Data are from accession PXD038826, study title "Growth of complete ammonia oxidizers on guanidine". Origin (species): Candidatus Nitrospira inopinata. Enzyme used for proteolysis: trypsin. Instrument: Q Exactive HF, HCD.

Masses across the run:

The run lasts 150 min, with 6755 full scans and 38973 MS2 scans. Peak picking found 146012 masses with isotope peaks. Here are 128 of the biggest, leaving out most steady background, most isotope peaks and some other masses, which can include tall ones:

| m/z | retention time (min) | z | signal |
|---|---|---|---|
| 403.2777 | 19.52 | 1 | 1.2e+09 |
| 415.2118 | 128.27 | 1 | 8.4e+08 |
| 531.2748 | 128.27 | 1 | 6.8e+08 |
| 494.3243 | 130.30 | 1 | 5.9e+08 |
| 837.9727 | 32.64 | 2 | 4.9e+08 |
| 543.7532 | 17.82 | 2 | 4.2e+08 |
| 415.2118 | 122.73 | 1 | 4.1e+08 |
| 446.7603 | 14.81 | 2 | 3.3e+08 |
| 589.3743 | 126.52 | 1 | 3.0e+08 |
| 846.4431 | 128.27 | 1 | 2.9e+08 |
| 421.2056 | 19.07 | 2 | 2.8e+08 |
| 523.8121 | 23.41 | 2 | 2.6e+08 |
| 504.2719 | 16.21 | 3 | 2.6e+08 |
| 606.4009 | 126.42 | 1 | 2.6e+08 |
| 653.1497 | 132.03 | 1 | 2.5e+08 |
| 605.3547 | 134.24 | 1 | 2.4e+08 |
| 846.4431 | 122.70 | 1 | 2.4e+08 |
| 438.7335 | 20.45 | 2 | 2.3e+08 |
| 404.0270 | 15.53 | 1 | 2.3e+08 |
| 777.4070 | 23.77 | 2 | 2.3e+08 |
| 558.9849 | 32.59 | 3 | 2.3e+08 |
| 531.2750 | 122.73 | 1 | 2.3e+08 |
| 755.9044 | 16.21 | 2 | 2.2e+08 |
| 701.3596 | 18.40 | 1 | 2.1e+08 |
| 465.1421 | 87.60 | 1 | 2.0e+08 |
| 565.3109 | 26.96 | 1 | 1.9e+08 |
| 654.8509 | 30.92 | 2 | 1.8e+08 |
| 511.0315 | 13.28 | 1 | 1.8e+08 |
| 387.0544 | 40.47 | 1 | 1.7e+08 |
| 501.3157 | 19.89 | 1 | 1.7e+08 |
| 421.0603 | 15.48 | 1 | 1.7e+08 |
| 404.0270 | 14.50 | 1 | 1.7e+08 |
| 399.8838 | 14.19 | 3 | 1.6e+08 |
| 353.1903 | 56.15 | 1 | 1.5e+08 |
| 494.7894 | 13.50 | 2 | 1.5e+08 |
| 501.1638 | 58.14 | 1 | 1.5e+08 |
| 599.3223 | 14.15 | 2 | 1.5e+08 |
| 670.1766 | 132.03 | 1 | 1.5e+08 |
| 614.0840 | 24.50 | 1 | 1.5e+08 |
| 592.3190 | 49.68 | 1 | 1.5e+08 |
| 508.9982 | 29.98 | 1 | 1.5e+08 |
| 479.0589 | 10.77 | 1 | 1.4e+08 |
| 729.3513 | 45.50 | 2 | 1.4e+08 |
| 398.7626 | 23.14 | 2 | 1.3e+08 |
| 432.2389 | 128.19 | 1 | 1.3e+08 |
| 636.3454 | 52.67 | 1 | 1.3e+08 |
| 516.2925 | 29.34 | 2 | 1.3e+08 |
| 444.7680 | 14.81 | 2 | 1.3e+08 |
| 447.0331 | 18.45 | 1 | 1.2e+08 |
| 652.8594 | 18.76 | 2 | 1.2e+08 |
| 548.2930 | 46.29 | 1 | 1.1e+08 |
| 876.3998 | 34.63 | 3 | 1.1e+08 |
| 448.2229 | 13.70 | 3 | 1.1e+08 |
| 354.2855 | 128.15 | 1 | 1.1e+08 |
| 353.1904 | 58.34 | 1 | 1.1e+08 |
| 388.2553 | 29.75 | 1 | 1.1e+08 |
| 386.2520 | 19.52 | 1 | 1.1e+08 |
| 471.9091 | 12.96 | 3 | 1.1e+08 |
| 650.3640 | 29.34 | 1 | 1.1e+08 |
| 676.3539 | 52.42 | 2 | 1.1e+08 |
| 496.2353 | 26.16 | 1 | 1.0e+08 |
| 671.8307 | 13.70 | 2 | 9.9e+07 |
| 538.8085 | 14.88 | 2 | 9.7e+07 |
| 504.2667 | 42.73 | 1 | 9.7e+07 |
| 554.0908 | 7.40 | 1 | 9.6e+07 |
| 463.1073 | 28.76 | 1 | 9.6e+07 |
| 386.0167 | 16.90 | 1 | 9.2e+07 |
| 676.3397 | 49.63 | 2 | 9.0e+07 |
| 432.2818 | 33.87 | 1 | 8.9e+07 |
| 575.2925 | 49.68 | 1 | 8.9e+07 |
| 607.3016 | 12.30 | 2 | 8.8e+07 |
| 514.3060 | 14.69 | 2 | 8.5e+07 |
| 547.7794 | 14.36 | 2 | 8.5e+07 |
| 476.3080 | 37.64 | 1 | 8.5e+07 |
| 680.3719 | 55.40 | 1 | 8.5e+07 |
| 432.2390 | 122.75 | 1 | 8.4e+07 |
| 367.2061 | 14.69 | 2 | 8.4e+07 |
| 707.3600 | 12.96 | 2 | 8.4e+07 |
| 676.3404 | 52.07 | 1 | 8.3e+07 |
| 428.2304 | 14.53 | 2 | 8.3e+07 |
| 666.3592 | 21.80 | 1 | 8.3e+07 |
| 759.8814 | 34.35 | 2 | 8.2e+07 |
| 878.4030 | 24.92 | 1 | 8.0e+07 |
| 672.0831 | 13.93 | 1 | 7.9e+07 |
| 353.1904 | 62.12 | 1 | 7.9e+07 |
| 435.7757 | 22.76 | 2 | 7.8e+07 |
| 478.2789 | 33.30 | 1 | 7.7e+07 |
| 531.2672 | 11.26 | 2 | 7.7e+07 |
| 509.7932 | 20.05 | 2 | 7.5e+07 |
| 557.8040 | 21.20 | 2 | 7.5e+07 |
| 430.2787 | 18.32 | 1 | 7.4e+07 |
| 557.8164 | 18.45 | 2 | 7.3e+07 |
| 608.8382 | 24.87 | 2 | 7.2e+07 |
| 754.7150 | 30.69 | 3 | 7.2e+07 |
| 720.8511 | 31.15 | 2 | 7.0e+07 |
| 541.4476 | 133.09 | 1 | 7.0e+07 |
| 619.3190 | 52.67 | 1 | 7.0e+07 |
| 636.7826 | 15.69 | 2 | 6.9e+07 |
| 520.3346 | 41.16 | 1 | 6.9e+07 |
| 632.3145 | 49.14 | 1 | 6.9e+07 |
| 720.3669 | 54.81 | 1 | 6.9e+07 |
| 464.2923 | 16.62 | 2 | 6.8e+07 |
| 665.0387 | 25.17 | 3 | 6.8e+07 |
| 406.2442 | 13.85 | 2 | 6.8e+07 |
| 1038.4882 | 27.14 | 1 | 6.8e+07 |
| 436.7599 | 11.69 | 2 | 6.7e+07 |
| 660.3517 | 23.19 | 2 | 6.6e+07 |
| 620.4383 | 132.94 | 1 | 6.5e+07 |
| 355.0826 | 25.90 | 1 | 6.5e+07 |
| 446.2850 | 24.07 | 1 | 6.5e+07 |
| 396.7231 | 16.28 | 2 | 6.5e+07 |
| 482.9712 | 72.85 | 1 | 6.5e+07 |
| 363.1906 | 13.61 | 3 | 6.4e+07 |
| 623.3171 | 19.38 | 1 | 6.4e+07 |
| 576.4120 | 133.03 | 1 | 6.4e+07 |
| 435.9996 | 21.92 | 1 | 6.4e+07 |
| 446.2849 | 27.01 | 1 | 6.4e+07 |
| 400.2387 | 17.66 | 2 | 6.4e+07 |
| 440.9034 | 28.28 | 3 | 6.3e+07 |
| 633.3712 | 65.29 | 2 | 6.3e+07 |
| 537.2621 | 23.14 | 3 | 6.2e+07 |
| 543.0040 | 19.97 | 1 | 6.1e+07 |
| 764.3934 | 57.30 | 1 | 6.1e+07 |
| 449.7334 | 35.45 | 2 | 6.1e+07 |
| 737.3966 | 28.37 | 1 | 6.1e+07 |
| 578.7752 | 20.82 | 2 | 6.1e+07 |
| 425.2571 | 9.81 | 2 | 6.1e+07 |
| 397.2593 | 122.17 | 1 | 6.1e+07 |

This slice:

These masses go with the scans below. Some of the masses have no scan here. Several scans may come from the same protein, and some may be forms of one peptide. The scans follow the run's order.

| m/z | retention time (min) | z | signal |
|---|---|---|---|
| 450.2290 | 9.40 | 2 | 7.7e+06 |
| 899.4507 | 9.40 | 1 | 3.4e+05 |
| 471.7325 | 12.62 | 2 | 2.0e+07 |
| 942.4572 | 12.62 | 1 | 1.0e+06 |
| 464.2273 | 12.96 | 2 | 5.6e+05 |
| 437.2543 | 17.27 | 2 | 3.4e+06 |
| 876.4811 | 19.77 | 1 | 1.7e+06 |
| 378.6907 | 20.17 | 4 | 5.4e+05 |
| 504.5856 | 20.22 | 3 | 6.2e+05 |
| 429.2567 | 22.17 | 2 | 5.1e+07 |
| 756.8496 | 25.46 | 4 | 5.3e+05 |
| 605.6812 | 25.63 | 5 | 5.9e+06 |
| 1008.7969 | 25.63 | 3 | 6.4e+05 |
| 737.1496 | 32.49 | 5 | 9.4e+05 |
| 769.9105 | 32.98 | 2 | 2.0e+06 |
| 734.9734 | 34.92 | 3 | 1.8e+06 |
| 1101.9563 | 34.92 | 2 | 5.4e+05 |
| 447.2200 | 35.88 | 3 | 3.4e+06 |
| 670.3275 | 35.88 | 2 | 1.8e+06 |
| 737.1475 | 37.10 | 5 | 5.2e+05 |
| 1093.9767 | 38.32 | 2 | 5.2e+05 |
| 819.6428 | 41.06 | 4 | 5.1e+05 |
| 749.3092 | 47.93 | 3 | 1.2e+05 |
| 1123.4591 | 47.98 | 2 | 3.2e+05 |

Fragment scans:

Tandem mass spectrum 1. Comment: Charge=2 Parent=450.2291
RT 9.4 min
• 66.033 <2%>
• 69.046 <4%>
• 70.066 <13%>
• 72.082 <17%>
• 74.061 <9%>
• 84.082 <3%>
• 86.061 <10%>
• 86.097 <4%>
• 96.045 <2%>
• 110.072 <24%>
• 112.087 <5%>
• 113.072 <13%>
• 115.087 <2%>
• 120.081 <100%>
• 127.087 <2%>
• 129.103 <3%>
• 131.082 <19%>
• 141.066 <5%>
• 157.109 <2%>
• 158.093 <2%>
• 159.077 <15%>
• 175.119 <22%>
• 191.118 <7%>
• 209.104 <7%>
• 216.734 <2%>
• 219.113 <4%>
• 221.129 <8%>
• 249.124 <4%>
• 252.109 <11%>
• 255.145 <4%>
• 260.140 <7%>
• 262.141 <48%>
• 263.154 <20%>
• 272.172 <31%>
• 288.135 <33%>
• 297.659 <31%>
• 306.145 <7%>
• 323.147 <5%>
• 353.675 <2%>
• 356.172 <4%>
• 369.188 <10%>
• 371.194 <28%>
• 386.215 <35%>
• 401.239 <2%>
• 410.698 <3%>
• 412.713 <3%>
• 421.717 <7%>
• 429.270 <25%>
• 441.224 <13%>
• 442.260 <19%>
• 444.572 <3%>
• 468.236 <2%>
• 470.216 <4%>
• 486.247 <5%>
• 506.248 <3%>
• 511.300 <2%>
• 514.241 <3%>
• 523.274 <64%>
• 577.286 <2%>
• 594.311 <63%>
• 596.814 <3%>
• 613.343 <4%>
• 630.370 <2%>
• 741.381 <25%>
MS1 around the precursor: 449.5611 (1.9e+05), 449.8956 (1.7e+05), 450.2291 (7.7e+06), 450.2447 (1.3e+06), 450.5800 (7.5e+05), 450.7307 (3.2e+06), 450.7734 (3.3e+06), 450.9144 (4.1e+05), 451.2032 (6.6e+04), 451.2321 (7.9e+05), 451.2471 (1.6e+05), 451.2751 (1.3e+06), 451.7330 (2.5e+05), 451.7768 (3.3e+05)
Plausible peptides:
* GTFAHNPR 0.99
From: Nitrite oxidoreductase, alpha subunit (nxrA, A0A0S4KRS1, Candidatus Nitrospira)
Fragment assignments: 175.119 is y1, 272.172 is y2, 386.215 is y3, 523.274 is y4, 262.141 is y4 2+, 594.311 is y5, 297.659 is y5 2+, 741.381 is y6, 371.194 is y6 2+, 421.717 is y7 2+, 159.077 is b2, 306.145 is b3, 514.241 is b5, 157.109 is y1-H2O, 158.093 is y1-NH3, 255.145 is y2-NH3, 369.188 is y3-NH3, 506.248 is y4-NH3, 577.286 is y5-NH3, 412.713 is y7-H2O 2+, 141.066 is b2-H2O, 288.135 is b3-H2O, 131.082 is a2, 486.247 is a5, 441.224 is precursor-H2O 2+, 191.118 is int. FA-CO, 209.104 is int. AH, 219.113 is int. FA, 221.129 is int. TF-CO, 249.124 is int. TF, 252.109 is int. HN, 323.147 is int. AHN, 356.172 is int. FAH, 470.216 is int. FAHN, 70.066 is imm P, 74.061 is imm T, 110.072 is imm H, 112.087 is imm R-NH3, 120.081 is imm F

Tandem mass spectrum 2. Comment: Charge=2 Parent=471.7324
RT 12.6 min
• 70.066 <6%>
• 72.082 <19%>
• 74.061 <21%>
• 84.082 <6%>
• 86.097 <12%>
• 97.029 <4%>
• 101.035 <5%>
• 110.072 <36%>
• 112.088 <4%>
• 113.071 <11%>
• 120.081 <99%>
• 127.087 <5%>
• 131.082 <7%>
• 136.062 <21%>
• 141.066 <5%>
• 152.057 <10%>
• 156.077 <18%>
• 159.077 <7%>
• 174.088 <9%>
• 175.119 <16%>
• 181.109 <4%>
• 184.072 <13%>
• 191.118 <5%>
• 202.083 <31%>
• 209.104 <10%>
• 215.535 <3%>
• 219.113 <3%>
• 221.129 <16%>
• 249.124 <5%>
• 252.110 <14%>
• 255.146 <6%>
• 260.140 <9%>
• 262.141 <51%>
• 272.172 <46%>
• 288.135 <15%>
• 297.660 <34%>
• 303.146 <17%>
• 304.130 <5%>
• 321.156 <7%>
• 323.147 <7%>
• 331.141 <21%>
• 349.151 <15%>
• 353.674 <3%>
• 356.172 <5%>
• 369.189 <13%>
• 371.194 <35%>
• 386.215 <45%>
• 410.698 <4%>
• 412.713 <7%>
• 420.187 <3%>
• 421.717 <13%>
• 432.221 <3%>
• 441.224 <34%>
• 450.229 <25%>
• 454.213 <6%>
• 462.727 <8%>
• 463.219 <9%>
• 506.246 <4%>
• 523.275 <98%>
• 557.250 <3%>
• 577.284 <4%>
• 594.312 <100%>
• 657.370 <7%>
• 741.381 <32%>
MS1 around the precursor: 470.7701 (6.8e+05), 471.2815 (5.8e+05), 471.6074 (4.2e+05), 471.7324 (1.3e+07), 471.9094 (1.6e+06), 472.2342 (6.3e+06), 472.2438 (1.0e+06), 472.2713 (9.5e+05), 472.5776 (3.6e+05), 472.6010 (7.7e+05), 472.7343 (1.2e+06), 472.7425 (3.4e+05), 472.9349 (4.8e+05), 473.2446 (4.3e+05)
Against scan 1, the neutral mass is about 43.01 Da heavier. The peaks in common include scan 1's y3, y4, y4 2+, y5, y5 2+, y6, y6 2+ and y7 2+. Moved by the same mass: scan 1's b2 to 202.083, b3 to 349.151, b5 to 557.250.
Plausible peptides:
* (carb)-GTFAHNPR 0.90
From: Nitrite oxidoreductase, alpha subunit (nxrA, A0A0S4KRS1, Candidatus Nitrospira)
Fragment assignments: 175.119 is y1, 272.172 is y2, 386.215 is y3, 523.275 is y4, 262.141 is y4 2+, 594.312 is y5, 297.660 is y5 2+, 741.381 is y6, 371.194 is y6 2+, 421.717 is y7 2+, 101.035 is b1, 202.083 is b2, 349.151 is b3, 420.187 is b4, 557.250 is b5, 255.146 is y2-NH3, 369.189 is y3-NH3, 506.246 is y4-NH3, 577.284 is y5-NH3, 412.713 is y7-H2O 2+, 184.072 is b2-H2O, 331.141 is b3-H2O, 174.088 is a2, 321.156 is a3, 462.727 is precursor-H2O 2+, 463.219 is precursor-NH3 2+, 181.109 is int. AH-CO, 191.118 is int. FA-CO, 209.104 is int. AH, 219.113 is int. FA, 221.129 is int. TF-CO, 249.124 is int. TF, 252.110 is int. HN, 323.147 is int. AHN, 356.172 is int. FAH, 70.066 is imm P, 74.061 is imm T, 110.072 is imm H, 112.088 is imm R-NH3, 120.081 is imm F

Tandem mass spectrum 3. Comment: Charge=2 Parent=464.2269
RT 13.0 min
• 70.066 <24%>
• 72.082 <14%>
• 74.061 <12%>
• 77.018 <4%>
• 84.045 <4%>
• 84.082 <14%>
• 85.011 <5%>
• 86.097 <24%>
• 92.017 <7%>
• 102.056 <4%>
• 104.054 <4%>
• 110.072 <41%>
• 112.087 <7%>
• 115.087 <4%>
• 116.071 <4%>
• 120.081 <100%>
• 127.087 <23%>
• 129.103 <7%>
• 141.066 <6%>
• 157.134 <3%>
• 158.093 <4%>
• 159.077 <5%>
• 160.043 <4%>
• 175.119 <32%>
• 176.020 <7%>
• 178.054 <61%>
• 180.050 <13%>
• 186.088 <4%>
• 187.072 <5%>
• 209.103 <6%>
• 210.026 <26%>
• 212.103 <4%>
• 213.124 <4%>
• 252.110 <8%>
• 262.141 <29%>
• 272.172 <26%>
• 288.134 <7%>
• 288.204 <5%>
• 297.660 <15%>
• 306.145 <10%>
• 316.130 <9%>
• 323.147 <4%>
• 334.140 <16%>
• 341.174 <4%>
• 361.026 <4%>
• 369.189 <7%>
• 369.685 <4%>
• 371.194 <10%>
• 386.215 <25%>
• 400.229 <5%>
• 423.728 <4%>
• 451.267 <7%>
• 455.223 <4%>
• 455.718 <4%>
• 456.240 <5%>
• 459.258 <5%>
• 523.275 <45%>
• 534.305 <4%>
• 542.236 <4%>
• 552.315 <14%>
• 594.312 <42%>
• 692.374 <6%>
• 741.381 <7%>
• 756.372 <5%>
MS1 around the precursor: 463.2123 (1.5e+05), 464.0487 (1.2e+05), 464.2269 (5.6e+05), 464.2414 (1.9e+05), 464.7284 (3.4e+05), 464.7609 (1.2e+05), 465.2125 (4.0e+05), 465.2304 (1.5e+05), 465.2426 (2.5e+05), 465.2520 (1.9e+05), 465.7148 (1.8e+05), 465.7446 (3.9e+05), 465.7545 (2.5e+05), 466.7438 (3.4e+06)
Compared with scan 1, this peptide measures about 28.00 Da heavier. Shared peaks include scan 1's y2, y3, y4, y4 2+, y5, y5 2+, y6 and y6 2+. Shifted by that mass: scan 1's b2 to 187.072, b3 to 334.140, b5 to 542.236.
Plausible peptides:
* (fo)-GTFAHNPR 0.75
* GT(fo)FAHNPR 0.10
* something unlisted 0.15
The peaks do not settle the modification site.
From: Nitrite oxidoreductase, alpha subunit (nxrA, A0A0S4KRS1, Candidatus Nitrospira)
Fragment assignments (top candidate): 175.119 is y1, 272.172 is y2, 386.215 is y3, 523.275 is y4, 262.141 is y4 2+, 594.312 is y5, 297.660 is y5 2+, 741.381 is y6, 371.194 is y6 2+, 187.072 is b2, 334.140 is b3, 542.236 is b5, 158.093 is y1-NH3, 369.189 is y3-NH3, 316.130 is b3-H2O, 159.077 is a2, 306.145 is a3, 455.223 is precursor-H2O 2+, 455.718 is precursor-NH3 2+, 209.103 is int. AH, 212.103 is int. NP, 252.110 is int. HN, 323.147 is int. AHN, 70.066 is imm P, 74.061 is imm T, 110.072 is imm H, 112.087 is imm R-NH3, 120.081 is imm F

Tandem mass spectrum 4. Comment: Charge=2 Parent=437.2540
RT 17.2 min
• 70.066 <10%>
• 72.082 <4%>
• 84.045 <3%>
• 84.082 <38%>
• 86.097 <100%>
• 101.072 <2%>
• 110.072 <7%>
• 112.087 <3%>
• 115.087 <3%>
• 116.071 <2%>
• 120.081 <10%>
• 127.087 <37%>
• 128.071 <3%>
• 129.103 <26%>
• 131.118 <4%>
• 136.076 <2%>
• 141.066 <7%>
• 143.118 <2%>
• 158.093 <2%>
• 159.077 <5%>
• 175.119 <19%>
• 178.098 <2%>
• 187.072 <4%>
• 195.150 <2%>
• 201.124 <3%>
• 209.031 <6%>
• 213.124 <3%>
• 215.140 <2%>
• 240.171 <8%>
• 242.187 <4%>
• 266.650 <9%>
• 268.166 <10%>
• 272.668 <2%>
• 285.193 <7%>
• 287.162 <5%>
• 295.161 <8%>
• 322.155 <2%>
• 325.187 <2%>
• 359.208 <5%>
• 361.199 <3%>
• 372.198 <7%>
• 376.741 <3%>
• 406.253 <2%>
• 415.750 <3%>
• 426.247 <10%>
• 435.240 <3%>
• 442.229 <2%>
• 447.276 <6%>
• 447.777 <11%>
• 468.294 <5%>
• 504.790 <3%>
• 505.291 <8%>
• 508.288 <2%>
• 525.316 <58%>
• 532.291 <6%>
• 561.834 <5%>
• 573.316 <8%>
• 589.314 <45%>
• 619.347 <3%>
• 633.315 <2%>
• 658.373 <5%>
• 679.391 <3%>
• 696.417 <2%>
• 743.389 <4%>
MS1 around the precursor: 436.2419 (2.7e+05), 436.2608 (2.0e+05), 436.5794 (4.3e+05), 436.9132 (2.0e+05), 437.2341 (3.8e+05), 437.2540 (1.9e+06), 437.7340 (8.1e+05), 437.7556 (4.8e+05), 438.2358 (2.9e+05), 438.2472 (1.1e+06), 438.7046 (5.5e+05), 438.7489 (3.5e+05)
Plausible peptides:
* LK(carb)GPLM(ox)R 0.80
* (carb)-LKGPLM(ox)R 0.05
The peaks do not settle the modification site.
From: Nitrite oxidoreductase, alpha subunit (nxrA, A0A0S4KRS1, Candidatus Nitrospira)
Fragment assignments (top candidate): 175.119 is y1, 322.155 is y2, 435.240 is y3, 532.291 is y4, 266.650 is y4 2+, 589.314 is y5, 295.161 is y5 2+, 285.193 is b2, 158.093 is y1-NH3, 468.294 is y4-CH4SO, 525.316 is y5-CH4SO, 696.417 is y6-CH4SO, 743.389 is y6-NH3, 372.198 is y6-NH3 2+, 268.166 is b2-NH3, 325.187 is b3-NH3, 70.066 is imm P, 86.097 is imm L/I, 112.087 is imm R-NH3

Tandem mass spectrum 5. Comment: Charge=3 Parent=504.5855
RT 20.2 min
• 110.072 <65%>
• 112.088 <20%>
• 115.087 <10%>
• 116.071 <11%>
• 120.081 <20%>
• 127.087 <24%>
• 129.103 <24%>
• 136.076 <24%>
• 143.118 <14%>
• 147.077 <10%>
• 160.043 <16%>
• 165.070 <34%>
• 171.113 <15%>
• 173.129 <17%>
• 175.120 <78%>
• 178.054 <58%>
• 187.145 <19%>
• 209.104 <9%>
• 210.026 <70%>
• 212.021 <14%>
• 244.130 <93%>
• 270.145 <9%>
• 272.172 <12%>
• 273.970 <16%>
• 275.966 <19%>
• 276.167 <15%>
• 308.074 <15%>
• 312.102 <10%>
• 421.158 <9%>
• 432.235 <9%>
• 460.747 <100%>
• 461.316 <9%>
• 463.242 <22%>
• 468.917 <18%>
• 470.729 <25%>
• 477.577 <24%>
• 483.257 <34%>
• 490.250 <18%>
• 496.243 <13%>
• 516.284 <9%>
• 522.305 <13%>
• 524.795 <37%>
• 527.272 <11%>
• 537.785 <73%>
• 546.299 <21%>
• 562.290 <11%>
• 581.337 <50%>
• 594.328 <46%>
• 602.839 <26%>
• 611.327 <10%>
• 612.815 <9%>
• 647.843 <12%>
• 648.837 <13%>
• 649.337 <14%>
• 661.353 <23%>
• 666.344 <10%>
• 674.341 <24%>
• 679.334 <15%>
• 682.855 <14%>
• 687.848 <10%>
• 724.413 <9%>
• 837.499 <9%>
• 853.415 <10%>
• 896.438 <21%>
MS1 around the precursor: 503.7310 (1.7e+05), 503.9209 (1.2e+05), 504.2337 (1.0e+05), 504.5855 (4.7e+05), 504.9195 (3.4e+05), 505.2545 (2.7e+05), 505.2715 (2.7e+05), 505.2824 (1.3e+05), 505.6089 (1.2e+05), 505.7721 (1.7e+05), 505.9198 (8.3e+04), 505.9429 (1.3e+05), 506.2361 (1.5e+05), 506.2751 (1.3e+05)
Plausible peptides:
* M(ox)C(cam)LK(carb)GFTFHRR 0.90
From: Nitrite oxidoreductase, alpha subunit (nxrA, A0A0S4KRS1, Candidatus Nitrospira)
Fragment assignments: 175.120 is y1, 432.235 is y6 2+, 460.747 is y7 2+, 546.299 is y8 2+, 602.839 is y9 2+, 682.855 is y10 2+, 308.074 is b2, 421.158 is b3, 537.785 is y8-NH3 2+, 594.328 is y9-NH3 2+, 674.341 is y10-NH3 2+, 110.072 is imm H, 112.088 is imm R-NH3, 120.081 is imm F

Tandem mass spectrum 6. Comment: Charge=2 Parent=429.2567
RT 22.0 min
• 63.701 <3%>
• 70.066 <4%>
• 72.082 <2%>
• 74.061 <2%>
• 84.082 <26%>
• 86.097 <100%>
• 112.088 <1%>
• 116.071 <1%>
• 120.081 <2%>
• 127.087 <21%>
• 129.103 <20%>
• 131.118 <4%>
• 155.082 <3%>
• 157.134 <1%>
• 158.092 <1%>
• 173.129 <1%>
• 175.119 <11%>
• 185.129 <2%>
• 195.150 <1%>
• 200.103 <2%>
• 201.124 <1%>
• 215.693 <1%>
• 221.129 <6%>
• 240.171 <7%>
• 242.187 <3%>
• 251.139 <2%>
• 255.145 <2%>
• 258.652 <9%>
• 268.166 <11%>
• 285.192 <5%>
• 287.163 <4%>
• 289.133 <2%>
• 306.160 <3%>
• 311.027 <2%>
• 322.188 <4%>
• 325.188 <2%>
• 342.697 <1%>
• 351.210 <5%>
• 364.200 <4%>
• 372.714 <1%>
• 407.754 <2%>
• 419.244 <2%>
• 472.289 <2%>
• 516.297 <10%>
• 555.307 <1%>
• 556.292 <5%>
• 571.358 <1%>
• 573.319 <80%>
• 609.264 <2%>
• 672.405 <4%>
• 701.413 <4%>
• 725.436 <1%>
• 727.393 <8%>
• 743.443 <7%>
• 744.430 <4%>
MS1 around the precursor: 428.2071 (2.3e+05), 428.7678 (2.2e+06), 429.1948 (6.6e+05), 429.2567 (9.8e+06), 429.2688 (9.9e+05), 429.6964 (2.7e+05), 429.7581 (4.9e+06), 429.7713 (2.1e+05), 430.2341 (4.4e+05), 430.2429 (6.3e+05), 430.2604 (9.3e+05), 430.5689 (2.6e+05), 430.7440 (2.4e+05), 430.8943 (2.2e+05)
Plausible peptides:
* LK(carb)GPLMR 0.80
* (carb)-LKGPLMR 0.05
The peaks do not settle the modification site.
From: Nitrite oxidoreductase, alpha subunit (nxrA, A0A0S4KRS1, Candidatus Nitrospira)
Fragment assignments (top candidate): 175.119 is y1, 306.160 is y2, 419.244 is y3, 516.297 is y4, 258.652 is y4 2+, 573.319 is y5, 287.163 is y5 2+, 372.714 is y6 2+, 285.192 is b2, 158.092 is y1-NH3, 289.133 is y2-NH3, 556.292 is y5-NH3, 727.393 is y6-NH3, 364.200 is y6-NH3 2+, 268.166 is b2-NH3, 325.188 is b3-NH3, 127.087 is int. GP-CO, 155.082 is int. GP, 70.066 is imm P, 86.097 is imm L/I, 112.088 is imm R-NH3

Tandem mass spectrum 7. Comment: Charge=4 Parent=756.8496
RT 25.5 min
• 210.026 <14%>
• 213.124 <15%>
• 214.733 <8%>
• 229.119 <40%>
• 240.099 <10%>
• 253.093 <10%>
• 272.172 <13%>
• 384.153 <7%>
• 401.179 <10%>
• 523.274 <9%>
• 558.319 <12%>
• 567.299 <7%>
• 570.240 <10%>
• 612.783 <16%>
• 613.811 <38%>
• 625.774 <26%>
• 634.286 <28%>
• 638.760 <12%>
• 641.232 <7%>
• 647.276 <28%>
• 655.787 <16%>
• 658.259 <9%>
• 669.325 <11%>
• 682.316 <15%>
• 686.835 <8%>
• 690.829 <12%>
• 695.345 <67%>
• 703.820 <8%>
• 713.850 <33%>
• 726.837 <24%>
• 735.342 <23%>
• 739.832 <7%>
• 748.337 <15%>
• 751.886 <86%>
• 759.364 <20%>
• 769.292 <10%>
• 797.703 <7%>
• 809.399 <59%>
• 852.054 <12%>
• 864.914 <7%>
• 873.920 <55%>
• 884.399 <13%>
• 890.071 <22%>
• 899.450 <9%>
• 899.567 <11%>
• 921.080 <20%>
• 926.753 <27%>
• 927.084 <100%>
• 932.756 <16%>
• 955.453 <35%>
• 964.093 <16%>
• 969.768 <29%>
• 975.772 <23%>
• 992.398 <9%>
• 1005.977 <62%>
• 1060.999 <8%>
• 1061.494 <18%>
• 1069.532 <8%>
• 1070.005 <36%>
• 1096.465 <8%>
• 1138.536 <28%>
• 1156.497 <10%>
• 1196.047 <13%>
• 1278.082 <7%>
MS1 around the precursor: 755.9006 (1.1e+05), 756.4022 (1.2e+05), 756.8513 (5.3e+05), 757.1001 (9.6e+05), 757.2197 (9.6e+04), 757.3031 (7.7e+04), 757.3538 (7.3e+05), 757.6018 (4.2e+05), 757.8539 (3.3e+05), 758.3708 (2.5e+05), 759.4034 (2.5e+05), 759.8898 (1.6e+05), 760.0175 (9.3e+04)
Plausible peptides:
* VEQNYDHQTYEDLYGNRGTFAHNPR 0.99
From: Nitrite oxidoreductase, alpha subunit (nxrA, A0A0S4KRS1, Candidatus Nitrospira)
Fragment assignments: 272.172 is y2, 523.274 is y4, 899.450 is y8, 613.811 is y11 2+, 695.345 is y12 2+, 751.886 is y13 2+, 809.399 is y14 2+, 873.920 is y15 2+, 955.453 is y16 2+, 1005.977 is y17 2+, 1070.005 is y18 2+, 1138.536 is y19 2+, 759.364 is y19 3+, 1196.047 is y20 2+, 797.703 is y20 3+, 852.054 is y21 3+, 890.071 is y22 3+, 932.756 is y23 3+, 975.772 is y24 3+, 229.119 is b2, 634.286 is b5, 686.835 is y12-NH3 2+, 864.914 is y15-H2O 2+, 1060.999 is y18-H2O 2+, 1061.494 is y18-NH3 2+, 253.093 is int. DH

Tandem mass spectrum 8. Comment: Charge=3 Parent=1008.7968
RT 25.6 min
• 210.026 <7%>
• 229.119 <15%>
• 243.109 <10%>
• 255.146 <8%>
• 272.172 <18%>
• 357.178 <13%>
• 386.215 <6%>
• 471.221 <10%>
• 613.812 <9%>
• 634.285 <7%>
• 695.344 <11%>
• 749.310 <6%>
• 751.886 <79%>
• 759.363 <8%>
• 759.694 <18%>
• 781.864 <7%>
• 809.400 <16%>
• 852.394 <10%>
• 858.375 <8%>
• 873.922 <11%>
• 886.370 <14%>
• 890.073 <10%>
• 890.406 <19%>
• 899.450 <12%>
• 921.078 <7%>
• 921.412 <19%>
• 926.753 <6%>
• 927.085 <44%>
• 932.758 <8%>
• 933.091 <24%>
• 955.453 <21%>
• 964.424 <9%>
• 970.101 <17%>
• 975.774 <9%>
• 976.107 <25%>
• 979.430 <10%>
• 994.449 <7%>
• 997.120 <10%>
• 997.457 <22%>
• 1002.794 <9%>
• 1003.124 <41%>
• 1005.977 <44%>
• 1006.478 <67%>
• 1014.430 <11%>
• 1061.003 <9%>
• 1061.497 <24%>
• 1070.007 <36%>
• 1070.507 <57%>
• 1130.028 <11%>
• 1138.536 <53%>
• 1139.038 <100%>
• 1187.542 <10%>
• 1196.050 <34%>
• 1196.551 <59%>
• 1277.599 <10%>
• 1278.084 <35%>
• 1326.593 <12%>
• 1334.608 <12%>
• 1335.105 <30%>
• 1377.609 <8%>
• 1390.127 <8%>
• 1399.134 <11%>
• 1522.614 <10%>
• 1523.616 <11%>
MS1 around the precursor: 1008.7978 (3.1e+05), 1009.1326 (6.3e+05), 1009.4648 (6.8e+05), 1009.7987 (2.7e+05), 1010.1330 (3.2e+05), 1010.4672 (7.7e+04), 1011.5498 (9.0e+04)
Same neutral mass as scan 7, in a different charge state and at about the same time. Shared peaks include that scan's y16 2+, y17 2+, y18 2+, y19 2+, y20 2+, y22 3+, y23 3+ and y24 3+.
Plausible peptides:
* VEQNYDHQTYEDLYGNRGTFAHNPR 0.99
From: Nitrite oxidoreductase, alpha subunit (nxrA, A0A0S4KRS1, Candidatus Nitrospira)
Fragment assignments: 272.172 is y2, 386.215 is y3, 899.450 is y8, 613.812 is y11 2+, 695.344 is y12 2+, 751.886 is y13 2+, 809.400 is y14 2+, 873.922 is y15 2+, 955.453 is y16 2+, 1005.977 is y17 2+, 1070.007 is y18 2+, 1138.536 is y19 2+, 1196.050 is y20 2+, 1334.608 is y22 2+, 890.073 is y22 3+, 932.758 is y23 3+, 975.774 is y24 3+, 229.119 is b2, 357.178 is b3, 471.221 is b4, 634.285 is b5, 749.310 is b6, 886.370 is b7, 1014.430 is b8, 1522.614 is b12, 255.146 is y2-NH3, 997.457 is y17-NH3 2+, 1061.003 is y18-H2O 2+, 1061.497 is y18-NH3 2+, 1130.028 is y19-NH3 2+, 1187.542 is y20-NH3 2+, 1390.127 is y23-NH3 2+, 858.375 is a7, 1002.794 is precursor-H2O 3+, 1003.124 is precursor-NH3 3+, 243.109 is int. QN, 890.406 is y22 3+ 13C, 933.091 is y23 3+ 13C, 976.107 is y24 3+ 13C, 1006.478 is y17 2+ 13C, 1070.507 is y18 2+ 13C, 1139.038 is y19 2+ 13C, 1196.551 is y20 2+ 13C, 1335.105 is y22 2+ 13C, 1523.616 is b12 13C

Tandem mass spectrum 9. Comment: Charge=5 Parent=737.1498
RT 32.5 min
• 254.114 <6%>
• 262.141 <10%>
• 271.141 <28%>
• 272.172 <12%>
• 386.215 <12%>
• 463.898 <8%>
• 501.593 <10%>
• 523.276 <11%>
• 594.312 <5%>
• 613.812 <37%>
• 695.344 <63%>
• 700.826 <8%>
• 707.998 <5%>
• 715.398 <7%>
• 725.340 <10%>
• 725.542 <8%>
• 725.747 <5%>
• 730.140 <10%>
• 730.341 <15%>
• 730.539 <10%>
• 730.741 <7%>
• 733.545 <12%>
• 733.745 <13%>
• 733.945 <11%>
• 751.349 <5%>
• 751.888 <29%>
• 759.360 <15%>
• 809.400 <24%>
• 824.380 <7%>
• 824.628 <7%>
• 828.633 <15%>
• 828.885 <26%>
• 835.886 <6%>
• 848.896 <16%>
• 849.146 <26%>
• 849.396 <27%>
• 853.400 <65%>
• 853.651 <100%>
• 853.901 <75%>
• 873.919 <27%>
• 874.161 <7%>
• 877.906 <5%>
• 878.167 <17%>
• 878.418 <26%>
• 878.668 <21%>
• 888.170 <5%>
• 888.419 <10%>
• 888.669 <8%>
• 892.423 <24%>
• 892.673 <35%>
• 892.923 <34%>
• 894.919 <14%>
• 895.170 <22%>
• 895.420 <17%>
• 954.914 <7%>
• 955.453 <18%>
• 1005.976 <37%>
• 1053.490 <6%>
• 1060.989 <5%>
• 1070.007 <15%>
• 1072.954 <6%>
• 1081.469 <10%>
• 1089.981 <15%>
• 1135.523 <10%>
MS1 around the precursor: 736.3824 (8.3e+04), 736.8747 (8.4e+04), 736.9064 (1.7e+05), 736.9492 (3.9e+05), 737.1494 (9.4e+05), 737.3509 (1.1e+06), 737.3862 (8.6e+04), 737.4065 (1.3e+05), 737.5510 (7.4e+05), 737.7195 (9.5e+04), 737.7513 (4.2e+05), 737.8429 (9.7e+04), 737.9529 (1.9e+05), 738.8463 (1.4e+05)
Plausible peptides:
* NGVVMRVEQNYDHQTYEDLYGNRGTFAHNPR selected as M+1 0.90
From: Nitrite oxidoreductase, alpha subunit (nxrA, A0A0S4KRS1, Candidatus Nitrospira)
Fragment assignments: 272.172 is y2, 386.215 is y3, 523.276 is y4, 262.141 is y4 2+, 594.312 is y5, 613.812 is y11 2+, 695.344 is y12 2+, 463.898 is y12 3+, 751.888 is y13 2+, 501.593 is y13 3+, 809.400 is y14 2+, 873.919 is y15 2+, 955.453 is y16 2+, 1005.976 is y17 2+, 1070.007 is y18 2+, 759.360 is y19 3+, 271.141 is b3, 835.886 is b14 2+, 1089.981 is b18 2+, 1053.490 is b27 3+, 254.114 is b3-NH3, 877.906 is b15-NH3 2+, 1081.469 is b18-NH3 2+, 733.545 is precursor-NH3 5+, 733.745 is precursor-NH3 5+ 13C, 733.945 is precursor-NH3 5+ 13C2

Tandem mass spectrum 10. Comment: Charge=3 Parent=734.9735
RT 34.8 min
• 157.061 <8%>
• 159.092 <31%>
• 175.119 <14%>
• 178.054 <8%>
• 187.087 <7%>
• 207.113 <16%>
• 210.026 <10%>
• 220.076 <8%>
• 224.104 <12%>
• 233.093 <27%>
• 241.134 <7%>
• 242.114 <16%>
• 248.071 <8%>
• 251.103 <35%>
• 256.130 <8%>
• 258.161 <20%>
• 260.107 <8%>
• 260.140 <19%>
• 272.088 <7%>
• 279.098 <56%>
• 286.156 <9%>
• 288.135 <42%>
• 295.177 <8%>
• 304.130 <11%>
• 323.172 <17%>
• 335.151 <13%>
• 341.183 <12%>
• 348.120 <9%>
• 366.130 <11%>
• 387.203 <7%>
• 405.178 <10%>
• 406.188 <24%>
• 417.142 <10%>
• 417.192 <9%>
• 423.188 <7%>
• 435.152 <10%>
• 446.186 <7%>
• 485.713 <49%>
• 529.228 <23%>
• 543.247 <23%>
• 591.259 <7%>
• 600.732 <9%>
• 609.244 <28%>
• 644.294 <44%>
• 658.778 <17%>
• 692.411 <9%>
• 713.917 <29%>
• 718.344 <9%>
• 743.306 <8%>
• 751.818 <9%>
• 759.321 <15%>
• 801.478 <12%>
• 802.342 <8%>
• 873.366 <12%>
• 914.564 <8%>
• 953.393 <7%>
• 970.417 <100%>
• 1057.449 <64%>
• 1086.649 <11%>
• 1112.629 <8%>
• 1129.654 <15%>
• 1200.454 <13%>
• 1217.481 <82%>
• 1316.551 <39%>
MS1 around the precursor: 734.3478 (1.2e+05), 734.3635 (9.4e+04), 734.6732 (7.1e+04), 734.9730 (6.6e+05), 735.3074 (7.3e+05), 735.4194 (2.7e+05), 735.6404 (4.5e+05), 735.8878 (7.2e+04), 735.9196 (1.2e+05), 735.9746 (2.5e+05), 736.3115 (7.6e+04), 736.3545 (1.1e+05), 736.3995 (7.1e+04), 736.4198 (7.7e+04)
Plausible peptides:
* YDSSFTWVC(cam)SPNDTHAC(cam)R 0.99
From: Nitrite oxidoreductase, alpha subunit (nxrA, A0A0S4KRS1, Candidatus Nitrospira)
Fragment assignments: 175.119 is y1, 335.151 is y2, 406.188 is y3, 543.247 is y4, 644.294 is y5, 759.321 is y6, 873.366 is y7, 970.417 is y8, 485.713 is y8 2+, 1057.449 is y9, 529.228 is y9 2+, 1217.481 is y10, 609.244 is y10 2+, 1316.551 is y11, 658.778 is y11 2+, 751.818 is y12 2+, 802.342 is y13 2+, 279.098 is b2, 366.130 is b3, 953.393 is y8-NH3, 1200.454 is y10-NH3, 600.732 is y10-NH3 2+, 743.306 is y12-NH3 2+, 348.120 is b3-H2O, 435.152 is b4-H2O, 251.103 is a2, 220.076 is int. C(cam)S-CO, 248.071 is int. C(cam)S, 258.161 is int. WV-CO, 260.107 is int. VC(cam), 260.140 is int. TW-CO, 286.156 is int. WV, 288.135 is int. TW, 387.203 is int. TWV, 423.188 is int. SSFT, 446.186 is int. WVC(cam), 159.092 is imm W

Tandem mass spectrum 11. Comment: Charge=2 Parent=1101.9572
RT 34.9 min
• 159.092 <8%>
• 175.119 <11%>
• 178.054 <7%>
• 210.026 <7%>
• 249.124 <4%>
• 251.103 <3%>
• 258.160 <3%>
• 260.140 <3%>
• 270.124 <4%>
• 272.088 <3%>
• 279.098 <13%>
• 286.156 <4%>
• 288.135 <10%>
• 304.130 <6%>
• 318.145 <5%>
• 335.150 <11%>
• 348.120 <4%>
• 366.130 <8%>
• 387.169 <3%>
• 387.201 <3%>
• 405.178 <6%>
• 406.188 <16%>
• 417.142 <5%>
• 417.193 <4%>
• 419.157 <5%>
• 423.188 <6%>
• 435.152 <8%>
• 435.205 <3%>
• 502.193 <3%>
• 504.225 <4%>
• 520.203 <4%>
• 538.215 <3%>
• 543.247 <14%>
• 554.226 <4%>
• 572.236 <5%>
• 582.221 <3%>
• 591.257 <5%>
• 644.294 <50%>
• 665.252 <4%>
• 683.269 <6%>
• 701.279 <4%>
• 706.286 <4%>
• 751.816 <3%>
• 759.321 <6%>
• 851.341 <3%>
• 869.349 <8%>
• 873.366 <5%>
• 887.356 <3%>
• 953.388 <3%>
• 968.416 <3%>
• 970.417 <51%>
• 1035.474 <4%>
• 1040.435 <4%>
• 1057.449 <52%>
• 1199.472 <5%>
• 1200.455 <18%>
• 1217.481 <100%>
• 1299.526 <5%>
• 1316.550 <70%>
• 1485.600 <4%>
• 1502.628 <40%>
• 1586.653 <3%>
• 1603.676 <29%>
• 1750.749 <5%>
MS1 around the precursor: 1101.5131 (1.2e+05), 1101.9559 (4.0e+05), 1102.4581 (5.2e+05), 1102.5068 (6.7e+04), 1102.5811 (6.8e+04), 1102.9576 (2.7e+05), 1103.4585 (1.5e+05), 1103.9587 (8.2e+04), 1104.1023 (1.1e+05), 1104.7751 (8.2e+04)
The same neutral mass as scan 10, at another charge and at about the same time. Shared peaks include scan 10's y5, y6, y7, y8, y9, y10, y11 and y12 2+.
Plausible peptides:
* YDSSFTWVC(cam)SPNDTHAC(cam)R 0.99
From: Nitrite oxidoreductase, alpha subunit (nxrA, A0A0S4KRS1, Candidatus Nitrospira)
Fragment assignments: 175.119 is y1, 335.150 is y2, 406.188 is y3, 543.247 is y4, 644.294 is y5, 759.321 is y6, 873.366 is y7, 970.417 is y8, 1057.449 is y9, 1217.481 is y10, 1316.550 is y11, 1502.628 is y12, 751.816 is y12 2+, 1603.676 is y13, 1750.749 is y14, 279.098 is b2, 366.130 is b3, 701.279 is b6, 887.356 is b7, 953.388 is y8-NH3, 1199.472 is y10-H2O, 1200.455 is y10-NH3, 1299.526 is y11-NH3, 1485.600 is y12-NH3, 1586.653 is y13-NH3, 348.120 is b3-H2O, 435.152 is b4-H2O, 582.221 is b5-H2O, 683.269 is b6-H2O, 869.349 is b7-H2O, 968.416 is b8-H2O, 251.103 is a2, 249.124 is int. FT, 258.160 is int. WV-CO, 260.140 is int. TW-CO, 270.124 is int. TW-H2O, 286.156 is int. WV, 288.135 is int. TW, 387.201 is int. TWV, 417.193 is int. FTW-H2O, 423.188 is int. SSFT, 435.205 is int. FTW, 159.092 is imm W

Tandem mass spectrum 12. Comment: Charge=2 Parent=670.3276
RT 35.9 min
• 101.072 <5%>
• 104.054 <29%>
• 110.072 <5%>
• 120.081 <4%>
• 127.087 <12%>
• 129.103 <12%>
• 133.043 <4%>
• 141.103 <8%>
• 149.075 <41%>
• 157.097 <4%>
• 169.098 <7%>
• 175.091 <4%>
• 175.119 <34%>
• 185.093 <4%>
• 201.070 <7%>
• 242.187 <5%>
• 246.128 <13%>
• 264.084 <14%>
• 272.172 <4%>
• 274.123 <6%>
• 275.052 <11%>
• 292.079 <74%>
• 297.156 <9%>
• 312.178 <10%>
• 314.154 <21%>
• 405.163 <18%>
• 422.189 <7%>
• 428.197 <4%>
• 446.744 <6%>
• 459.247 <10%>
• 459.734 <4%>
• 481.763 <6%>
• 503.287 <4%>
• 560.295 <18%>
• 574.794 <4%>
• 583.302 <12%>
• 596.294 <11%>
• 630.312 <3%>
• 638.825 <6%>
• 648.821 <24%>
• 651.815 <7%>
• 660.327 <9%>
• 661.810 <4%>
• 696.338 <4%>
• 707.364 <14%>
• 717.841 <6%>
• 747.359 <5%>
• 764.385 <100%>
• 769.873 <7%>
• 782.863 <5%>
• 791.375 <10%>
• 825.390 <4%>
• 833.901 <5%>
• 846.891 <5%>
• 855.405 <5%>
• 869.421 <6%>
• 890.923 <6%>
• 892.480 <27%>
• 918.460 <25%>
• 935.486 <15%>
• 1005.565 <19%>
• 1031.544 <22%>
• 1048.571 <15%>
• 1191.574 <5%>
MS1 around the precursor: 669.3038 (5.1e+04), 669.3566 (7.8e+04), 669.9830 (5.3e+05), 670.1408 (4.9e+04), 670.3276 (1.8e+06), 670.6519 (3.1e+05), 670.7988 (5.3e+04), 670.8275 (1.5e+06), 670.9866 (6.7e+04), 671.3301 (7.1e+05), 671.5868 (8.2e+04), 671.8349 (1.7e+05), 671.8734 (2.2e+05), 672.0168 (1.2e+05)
Plausible peptides:
* MC(cam)LK(carb)GFTFHR 0.90
From: Nitrite oxidoreductase, alpha subunit (nxrA, A0A0S4KRS1, Candidatus Nitrospira)
Fragment assignments: 175.119 is y1, 312.178 is y2, 459.247 is y3, 560.295 is y4, 707.364 is y5, 764.385 is y6, 935.486 is y7, 1048.571 is y8, 292.079 is b2, 405.163 is b3, 747.359 is y6-NH3, 918.460 is y7-NH3, 459.734 is y7-NH3 2+, 1031.544 is y8-NH3, 1191.574 is y9-NH3, 596.294 is y9-NH3 2+, 264.084 is a2, 661.810 is precursor-NH3 2+, 246.128 is int. C(cam)L-CO, 274.123 is int. C(cam)L, 104.054 is imm M, 110.072 is imm H, 120.081 is imm F, 133.043 is imm C(cam)

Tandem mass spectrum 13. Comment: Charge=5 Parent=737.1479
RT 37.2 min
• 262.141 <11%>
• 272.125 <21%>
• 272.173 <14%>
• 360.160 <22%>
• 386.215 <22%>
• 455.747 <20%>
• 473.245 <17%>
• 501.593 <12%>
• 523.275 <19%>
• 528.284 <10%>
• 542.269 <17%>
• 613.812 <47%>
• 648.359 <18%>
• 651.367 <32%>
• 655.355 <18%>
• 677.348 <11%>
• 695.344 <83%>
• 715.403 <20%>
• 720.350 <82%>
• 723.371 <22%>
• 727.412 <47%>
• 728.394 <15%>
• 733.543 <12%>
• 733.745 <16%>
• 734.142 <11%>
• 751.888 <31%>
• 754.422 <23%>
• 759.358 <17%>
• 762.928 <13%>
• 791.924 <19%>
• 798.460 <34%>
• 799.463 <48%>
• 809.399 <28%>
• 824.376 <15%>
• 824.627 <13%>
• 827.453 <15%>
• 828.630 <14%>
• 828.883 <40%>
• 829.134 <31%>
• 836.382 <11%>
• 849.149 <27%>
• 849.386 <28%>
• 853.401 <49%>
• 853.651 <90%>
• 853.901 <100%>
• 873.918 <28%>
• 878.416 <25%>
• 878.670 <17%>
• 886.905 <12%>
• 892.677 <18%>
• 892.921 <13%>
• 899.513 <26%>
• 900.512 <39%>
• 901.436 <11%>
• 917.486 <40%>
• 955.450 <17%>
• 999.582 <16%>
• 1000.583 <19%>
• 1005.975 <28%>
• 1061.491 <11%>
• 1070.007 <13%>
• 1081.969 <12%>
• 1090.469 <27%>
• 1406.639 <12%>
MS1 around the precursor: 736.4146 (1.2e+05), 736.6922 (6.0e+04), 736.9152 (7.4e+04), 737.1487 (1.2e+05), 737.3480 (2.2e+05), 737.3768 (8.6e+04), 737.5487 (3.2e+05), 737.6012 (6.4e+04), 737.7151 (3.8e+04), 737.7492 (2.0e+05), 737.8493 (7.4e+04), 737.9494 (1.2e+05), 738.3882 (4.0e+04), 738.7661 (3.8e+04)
Relative to scan 7, this peptide measures about 657.33 Da heavier. Shared peaks include that scan's y12 2+, y13 2+, y14 2+, y15 2+, y16 2+, y17 2+, y18 2+ and y19 3+.
Plausible peptides:
* N(deam)GVVMRVEQNYDHQTYEDLYGNRGTFAHNPR 0.85
* something unlisted 0.15
From: Nitrite oxidoreductase, alpha subunit (nxrA, A0A0S4KRS1, Candidatus Nitrospira)
Fragment assignments: 272.173 is y2, 386.215 is y3, 523.275 is y4, 262.141 is y4 2+, 528.284 is y9 2+, 613.812 is y11 2+, 695.344 is y12 2+, 751.888 is y13 2+, 501.593 is y13 3+, 809.399 is y14 2+, 873.918 is y15 2+, 955.450 is y16 2+, 1005.975 is y17 2+, 1070.007 is y18 2+, 759.358 is y19 3+, 272.125 is b3, 1406.639 is b12, 836.382 is b14 2+, 886.905 is b15 2+, 1090.469 is b18 2+, 1061.491 is y18-NH3 2+, 1081.969 is b18-NH3 2+, 733.543 is precursor-H2O 5+, 733.745 is precursor-NH3 5+

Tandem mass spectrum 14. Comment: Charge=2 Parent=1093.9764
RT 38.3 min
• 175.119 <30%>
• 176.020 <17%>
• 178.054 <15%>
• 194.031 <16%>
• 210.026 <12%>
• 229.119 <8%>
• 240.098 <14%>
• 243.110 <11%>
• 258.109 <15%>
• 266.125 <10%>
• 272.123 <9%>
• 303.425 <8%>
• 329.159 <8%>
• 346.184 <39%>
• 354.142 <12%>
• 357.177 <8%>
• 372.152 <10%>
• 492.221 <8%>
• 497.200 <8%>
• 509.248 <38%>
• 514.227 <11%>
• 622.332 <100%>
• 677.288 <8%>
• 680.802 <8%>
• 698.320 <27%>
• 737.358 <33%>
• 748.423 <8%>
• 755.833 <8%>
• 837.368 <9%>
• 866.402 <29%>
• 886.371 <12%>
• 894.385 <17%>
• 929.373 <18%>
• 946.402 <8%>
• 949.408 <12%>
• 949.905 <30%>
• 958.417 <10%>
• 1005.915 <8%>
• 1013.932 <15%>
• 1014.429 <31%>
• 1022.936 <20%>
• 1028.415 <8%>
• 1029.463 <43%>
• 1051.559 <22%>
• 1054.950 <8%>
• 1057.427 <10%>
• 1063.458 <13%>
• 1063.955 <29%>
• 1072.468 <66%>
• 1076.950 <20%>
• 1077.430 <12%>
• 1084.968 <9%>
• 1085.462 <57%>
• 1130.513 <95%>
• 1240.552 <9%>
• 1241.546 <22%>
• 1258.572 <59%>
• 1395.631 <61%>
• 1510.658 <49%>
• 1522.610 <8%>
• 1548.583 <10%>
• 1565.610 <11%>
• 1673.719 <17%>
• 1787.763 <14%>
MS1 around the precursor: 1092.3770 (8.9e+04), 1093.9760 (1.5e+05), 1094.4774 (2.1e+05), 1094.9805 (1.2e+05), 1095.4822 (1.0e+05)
Plausible peptides:
* (carb)-VEQNYDHQTYEDLYGNR 0.75
* something unlisted 0.25
From: Nitrite oxidoreductase, alpha subunit (nxrA, A0A0S4KRS1, Candidatus Nitrospira), if the peptide is right
Fragment assignments: 175.119 is y1, 346.184 is y3, 509.248 is y4, 622.332 is y5, 737.358 is y6, 866.402 is y7, 1029.463 is y8, 1130.513 is y9, 1258.572 is y10, 1395.631 is y11, 698.320 is y11 2+, 1510.658 is y12, 755.833 is y12 2+, 1673.719 is y13, 837.368 is y13 2+, 1787.763 is y14, 894.385 is y14 2+, 958.417 is y15 2+, 1022.936 is y16 2+, 272.123 is b2, 514.227 is b4, 677.288 is b5, 929.373 is b7, 1057.427 is b8, 1565.610 is b12, 949.905 is b15 2+, 329.159 is y3-NH3, 492.221 is y4-NH3, 1240.552 is y10-H2O, 1241.546 is y10-NH3, 949.408 is y15-H2O 2+, 1013.932 is y16-H2O 2+, 1014.429 is y16-NH3 2+, 497.200 is b4-NH3, 1548.583 is b12-NH3, 1084.968 is precursor-H2O 2+, 1085.462 is precursor-NH3 2+, 229.119 is int. DL, 240.098 is int. EQ-H2O, 243.110 is int. QN, 258.109 is int. EQ, 266.125 is int. HQ, 354.142 is int. EQN-H2O, 372.152 is int. EQN

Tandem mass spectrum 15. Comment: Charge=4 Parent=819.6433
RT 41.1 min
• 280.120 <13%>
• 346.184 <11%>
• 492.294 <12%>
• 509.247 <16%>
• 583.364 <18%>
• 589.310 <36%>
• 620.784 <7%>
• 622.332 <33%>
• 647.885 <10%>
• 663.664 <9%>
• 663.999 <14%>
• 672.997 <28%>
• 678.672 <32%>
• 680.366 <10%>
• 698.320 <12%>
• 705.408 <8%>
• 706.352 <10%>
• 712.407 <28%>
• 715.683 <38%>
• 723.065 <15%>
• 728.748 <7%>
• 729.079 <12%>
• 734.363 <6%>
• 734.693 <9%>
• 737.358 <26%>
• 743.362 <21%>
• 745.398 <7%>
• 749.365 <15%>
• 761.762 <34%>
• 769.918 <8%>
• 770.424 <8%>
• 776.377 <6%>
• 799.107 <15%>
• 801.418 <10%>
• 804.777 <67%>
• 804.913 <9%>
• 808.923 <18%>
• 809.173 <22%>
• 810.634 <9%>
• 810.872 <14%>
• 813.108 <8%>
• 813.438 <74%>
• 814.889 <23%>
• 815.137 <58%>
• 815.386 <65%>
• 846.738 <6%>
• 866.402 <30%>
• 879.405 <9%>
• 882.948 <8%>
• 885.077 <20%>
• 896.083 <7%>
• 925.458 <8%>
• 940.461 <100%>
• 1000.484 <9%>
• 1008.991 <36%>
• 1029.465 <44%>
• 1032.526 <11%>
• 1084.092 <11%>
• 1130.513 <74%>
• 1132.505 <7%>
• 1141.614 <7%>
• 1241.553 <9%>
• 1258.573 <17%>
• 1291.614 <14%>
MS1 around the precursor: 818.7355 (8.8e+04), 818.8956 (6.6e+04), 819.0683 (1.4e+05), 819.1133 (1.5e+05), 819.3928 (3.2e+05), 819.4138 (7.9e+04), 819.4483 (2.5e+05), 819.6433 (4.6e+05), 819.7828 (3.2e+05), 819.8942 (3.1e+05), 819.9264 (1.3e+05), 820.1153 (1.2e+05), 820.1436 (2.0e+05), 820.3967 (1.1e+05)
Plausible peptides:
* AFVRN(deam)GVVMRVEQNYDHQTYEDLYGNR selected as M+1 0.90
From: Nitrite oxidoreductase, alpha subunit (nxrA, A0A0S4KRS1, Candidatus Nitrospira)
Fragment assignments: 346.184 is y3, 509.247 is y4, 622.332 is y5, 737.358 is y6, 866.402 is y7, 1029.465 is y8, 1130.513 is y9, 1258.573 is y10, 698.320 is y11 2+, 896.083 is y22 3+, 589.310 is b5, 745.398 is b7, 680.366 is b12 2+, 801.418 is b14 2+, 882.948 is b15 2+, 940.461 is b16 2+, 1008.991 is b17 2+, 672.997 is b17 3+, 715.683 is b18 3+, 749.365 is b19 3+, 846.738 is b21 3+, 885.077 is b22 3+, 1241.553 is y10-NH3, 620.784 is y10-H2O 2+, 1000.484 is b17-NH3 2+, 814.889 is precursor-H2O 4+, 815.137 is precursor-NH3 4+, 815.386 is precursor-NH3 4+ 13C

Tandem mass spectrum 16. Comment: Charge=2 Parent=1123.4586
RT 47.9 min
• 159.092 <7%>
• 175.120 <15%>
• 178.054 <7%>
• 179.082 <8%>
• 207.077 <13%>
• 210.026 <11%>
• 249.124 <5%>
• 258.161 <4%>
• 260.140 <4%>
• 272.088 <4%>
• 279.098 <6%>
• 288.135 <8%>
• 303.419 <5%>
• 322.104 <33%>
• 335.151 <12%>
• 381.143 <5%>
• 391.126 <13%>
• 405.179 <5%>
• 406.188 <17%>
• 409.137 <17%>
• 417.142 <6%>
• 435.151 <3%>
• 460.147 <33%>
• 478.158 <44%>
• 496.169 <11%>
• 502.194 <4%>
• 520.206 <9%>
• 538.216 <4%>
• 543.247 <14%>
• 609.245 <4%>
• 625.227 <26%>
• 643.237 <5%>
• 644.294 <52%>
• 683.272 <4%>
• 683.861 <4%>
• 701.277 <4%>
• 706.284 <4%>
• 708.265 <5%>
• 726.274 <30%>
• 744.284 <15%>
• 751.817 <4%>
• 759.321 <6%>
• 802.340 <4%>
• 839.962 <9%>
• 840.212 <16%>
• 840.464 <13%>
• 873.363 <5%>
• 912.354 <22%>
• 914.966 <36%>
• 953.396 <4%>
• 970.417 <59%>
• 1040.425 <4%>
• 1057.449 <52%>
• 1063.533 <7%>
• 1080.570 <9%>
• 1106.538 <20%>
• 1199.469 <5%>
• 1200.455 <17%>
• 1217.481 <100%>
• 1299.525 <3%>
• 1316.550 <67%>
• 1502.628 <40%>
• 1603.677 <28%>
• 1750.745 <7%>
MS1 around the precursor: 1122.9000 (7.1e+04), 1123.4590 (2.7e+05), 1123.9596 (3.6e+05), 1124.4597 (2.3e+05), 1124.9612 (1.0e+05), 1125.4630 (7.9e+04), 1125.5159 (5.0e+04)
Compared with scan 11, this peptide measures about 43.00 Da heavier. Recurring here: that scan's y8, y9, y10, y11, y12, y12 2+, y13 and y14. Shifted by that mass: that scan's b2 to 322.104, b3 to 409.137, b6 to 744.284.
Plausible peptides:
* (carb)-YDSSFTWVC(cam)SPNDTHAC(cam)R 0.90
From: Nitrite oxidoreductase, alpha subunit (nxrA, A0A0S4KRS1, Candidatus Nitrospira)
Fragment assignments: 175.120 is y1, 335.151 is y2, 406.188 is y3, 543.247 is y4, 644.294 is y5, 759.321 is y6, 873.363 is y7, 970.417 is y8, 1057.449 is y9, 1217.481 is y10, 609.245 is y10 2+, 1316.550 is y11, 1502.628 is y12, 751.817 is y12 2+, 1603.677 is y13, 802.340 is y13 2+, 1750.745 is y14, 207.077 is b1, 322.104 is b2, 409.137 is b3, 496.169 is b4, 643.237 is b5, 744.284 is b6, 953.396 is y8-NH3, 1040.425 is y9-NH3, 1199.469 is y10-H2O, 1200.455 is y10-NH3, 1299.525 is y11-NH3, 391.126 is b3-H2O, 478.158 is b4-H2O, 625.227 is b5-H2O, 726.274 is b6-H2O, 912.354 is b7-H2O, 179.082 is a1, 381.143 is a3, 249.124 is int. FT, 260.140 is int. TW-CO, 288.135 is int. TW, 159.092 is imm W

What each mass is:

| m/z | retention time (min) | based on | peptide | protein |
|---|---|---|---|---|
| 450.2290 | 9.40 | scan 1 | GTFAHNPR | nxrA |
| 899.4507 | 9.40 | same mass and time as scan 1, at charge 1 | GTFAHNPR | nxrA |
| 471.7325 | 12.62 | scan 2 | (carb)-GTFAHNPR | nxrA |
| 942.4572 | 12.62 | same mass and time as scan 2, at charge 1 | (carb)-GTFAHNPR | nxrA |
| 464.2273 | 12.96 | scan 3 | (fo)-GTFAHNPR (site uncertain) | nxrA |
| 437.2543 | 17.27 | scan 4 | LK(carb)GPLM(ox)R (site uncertain) | nxrA |
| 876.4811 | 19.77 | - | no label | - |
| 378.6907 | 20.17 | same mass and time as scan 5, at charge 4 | M(ox)C(cam)LK(carb)GFTFHRR | nxrA |
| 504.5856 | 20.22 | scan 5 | M(ox)C(cam)LK(carb)GFTFHRR | nxrA |
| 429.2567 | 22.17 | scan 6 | LK(carb)GPLMR (site uncertain) | nxrA |
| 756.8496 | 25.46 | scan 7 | VEQNYDHQTYEDLYGNRGTFAHNPR | nxrA |
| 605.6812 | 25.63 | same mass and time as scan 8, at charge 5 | VEQNYDHQTYEDLYGNRGTFAHNPR | nxrA |
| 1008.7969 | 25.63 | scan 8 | VEQNYDHQTYEDLYGNRGTFAHNPR | nxrA |
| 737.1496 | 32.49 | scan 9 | NGVVMRVEQNYDHQTYEDLYGNRGTFAHNPR selected as M+1 | nxrA |
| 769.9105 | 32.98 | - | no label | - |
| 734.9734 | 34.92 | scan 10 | YDSSFTWVC(cam)SPNDTHAC(cam)R | nxrA |
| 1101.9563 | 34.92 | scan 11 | YDSSFTWVC(cam)SPNDTHAC(cam)R | nxrA |
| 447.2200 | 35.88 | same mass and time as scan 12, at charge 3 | MC(cam)LK(carb)GFTFHR | nxrA |
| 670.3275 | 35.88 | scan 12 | MC(cam)LK(carb)GFTFHR | nxrA |
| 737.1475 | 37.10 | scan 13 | N(deam)GVVMRVEQNYDHQTYEDLYGNRGTFAHNPR | nxrA |
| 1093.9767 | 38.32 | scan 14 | (carb)-VEQNYDHQTYEDLYGNR (uncertain) | nxrA, if the peptide is right |
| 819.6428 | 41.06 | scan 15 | AFVRN(deam)GVVMRVEQNYDHQTYEDLYGNR selected as M+1 | nxrA |
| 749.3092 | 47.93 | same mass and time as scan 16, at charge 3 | (carb)-YDSSFTWVC(cam)SPNDTHAC(cam)R | nxrA |
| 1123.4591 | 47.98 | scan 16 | (carb)-YDSSFTWVC(cam)SPNDTHAC(cam)R | nxrA |

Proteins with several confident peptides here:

- Scans 1, 2, 3, 4, 5, 6, 7, 8, 9, 10, 11, 12, 13, 15 and 16: 8 peptides of Nitrite oxidoreductase, alpha subunit (nxrA, A0A0S4KRS1, Candidatus Nitrospira). These scans cover residues 59-76, 79-124 and 131-137 of its 1145 residues. Scan 14 may belong here too.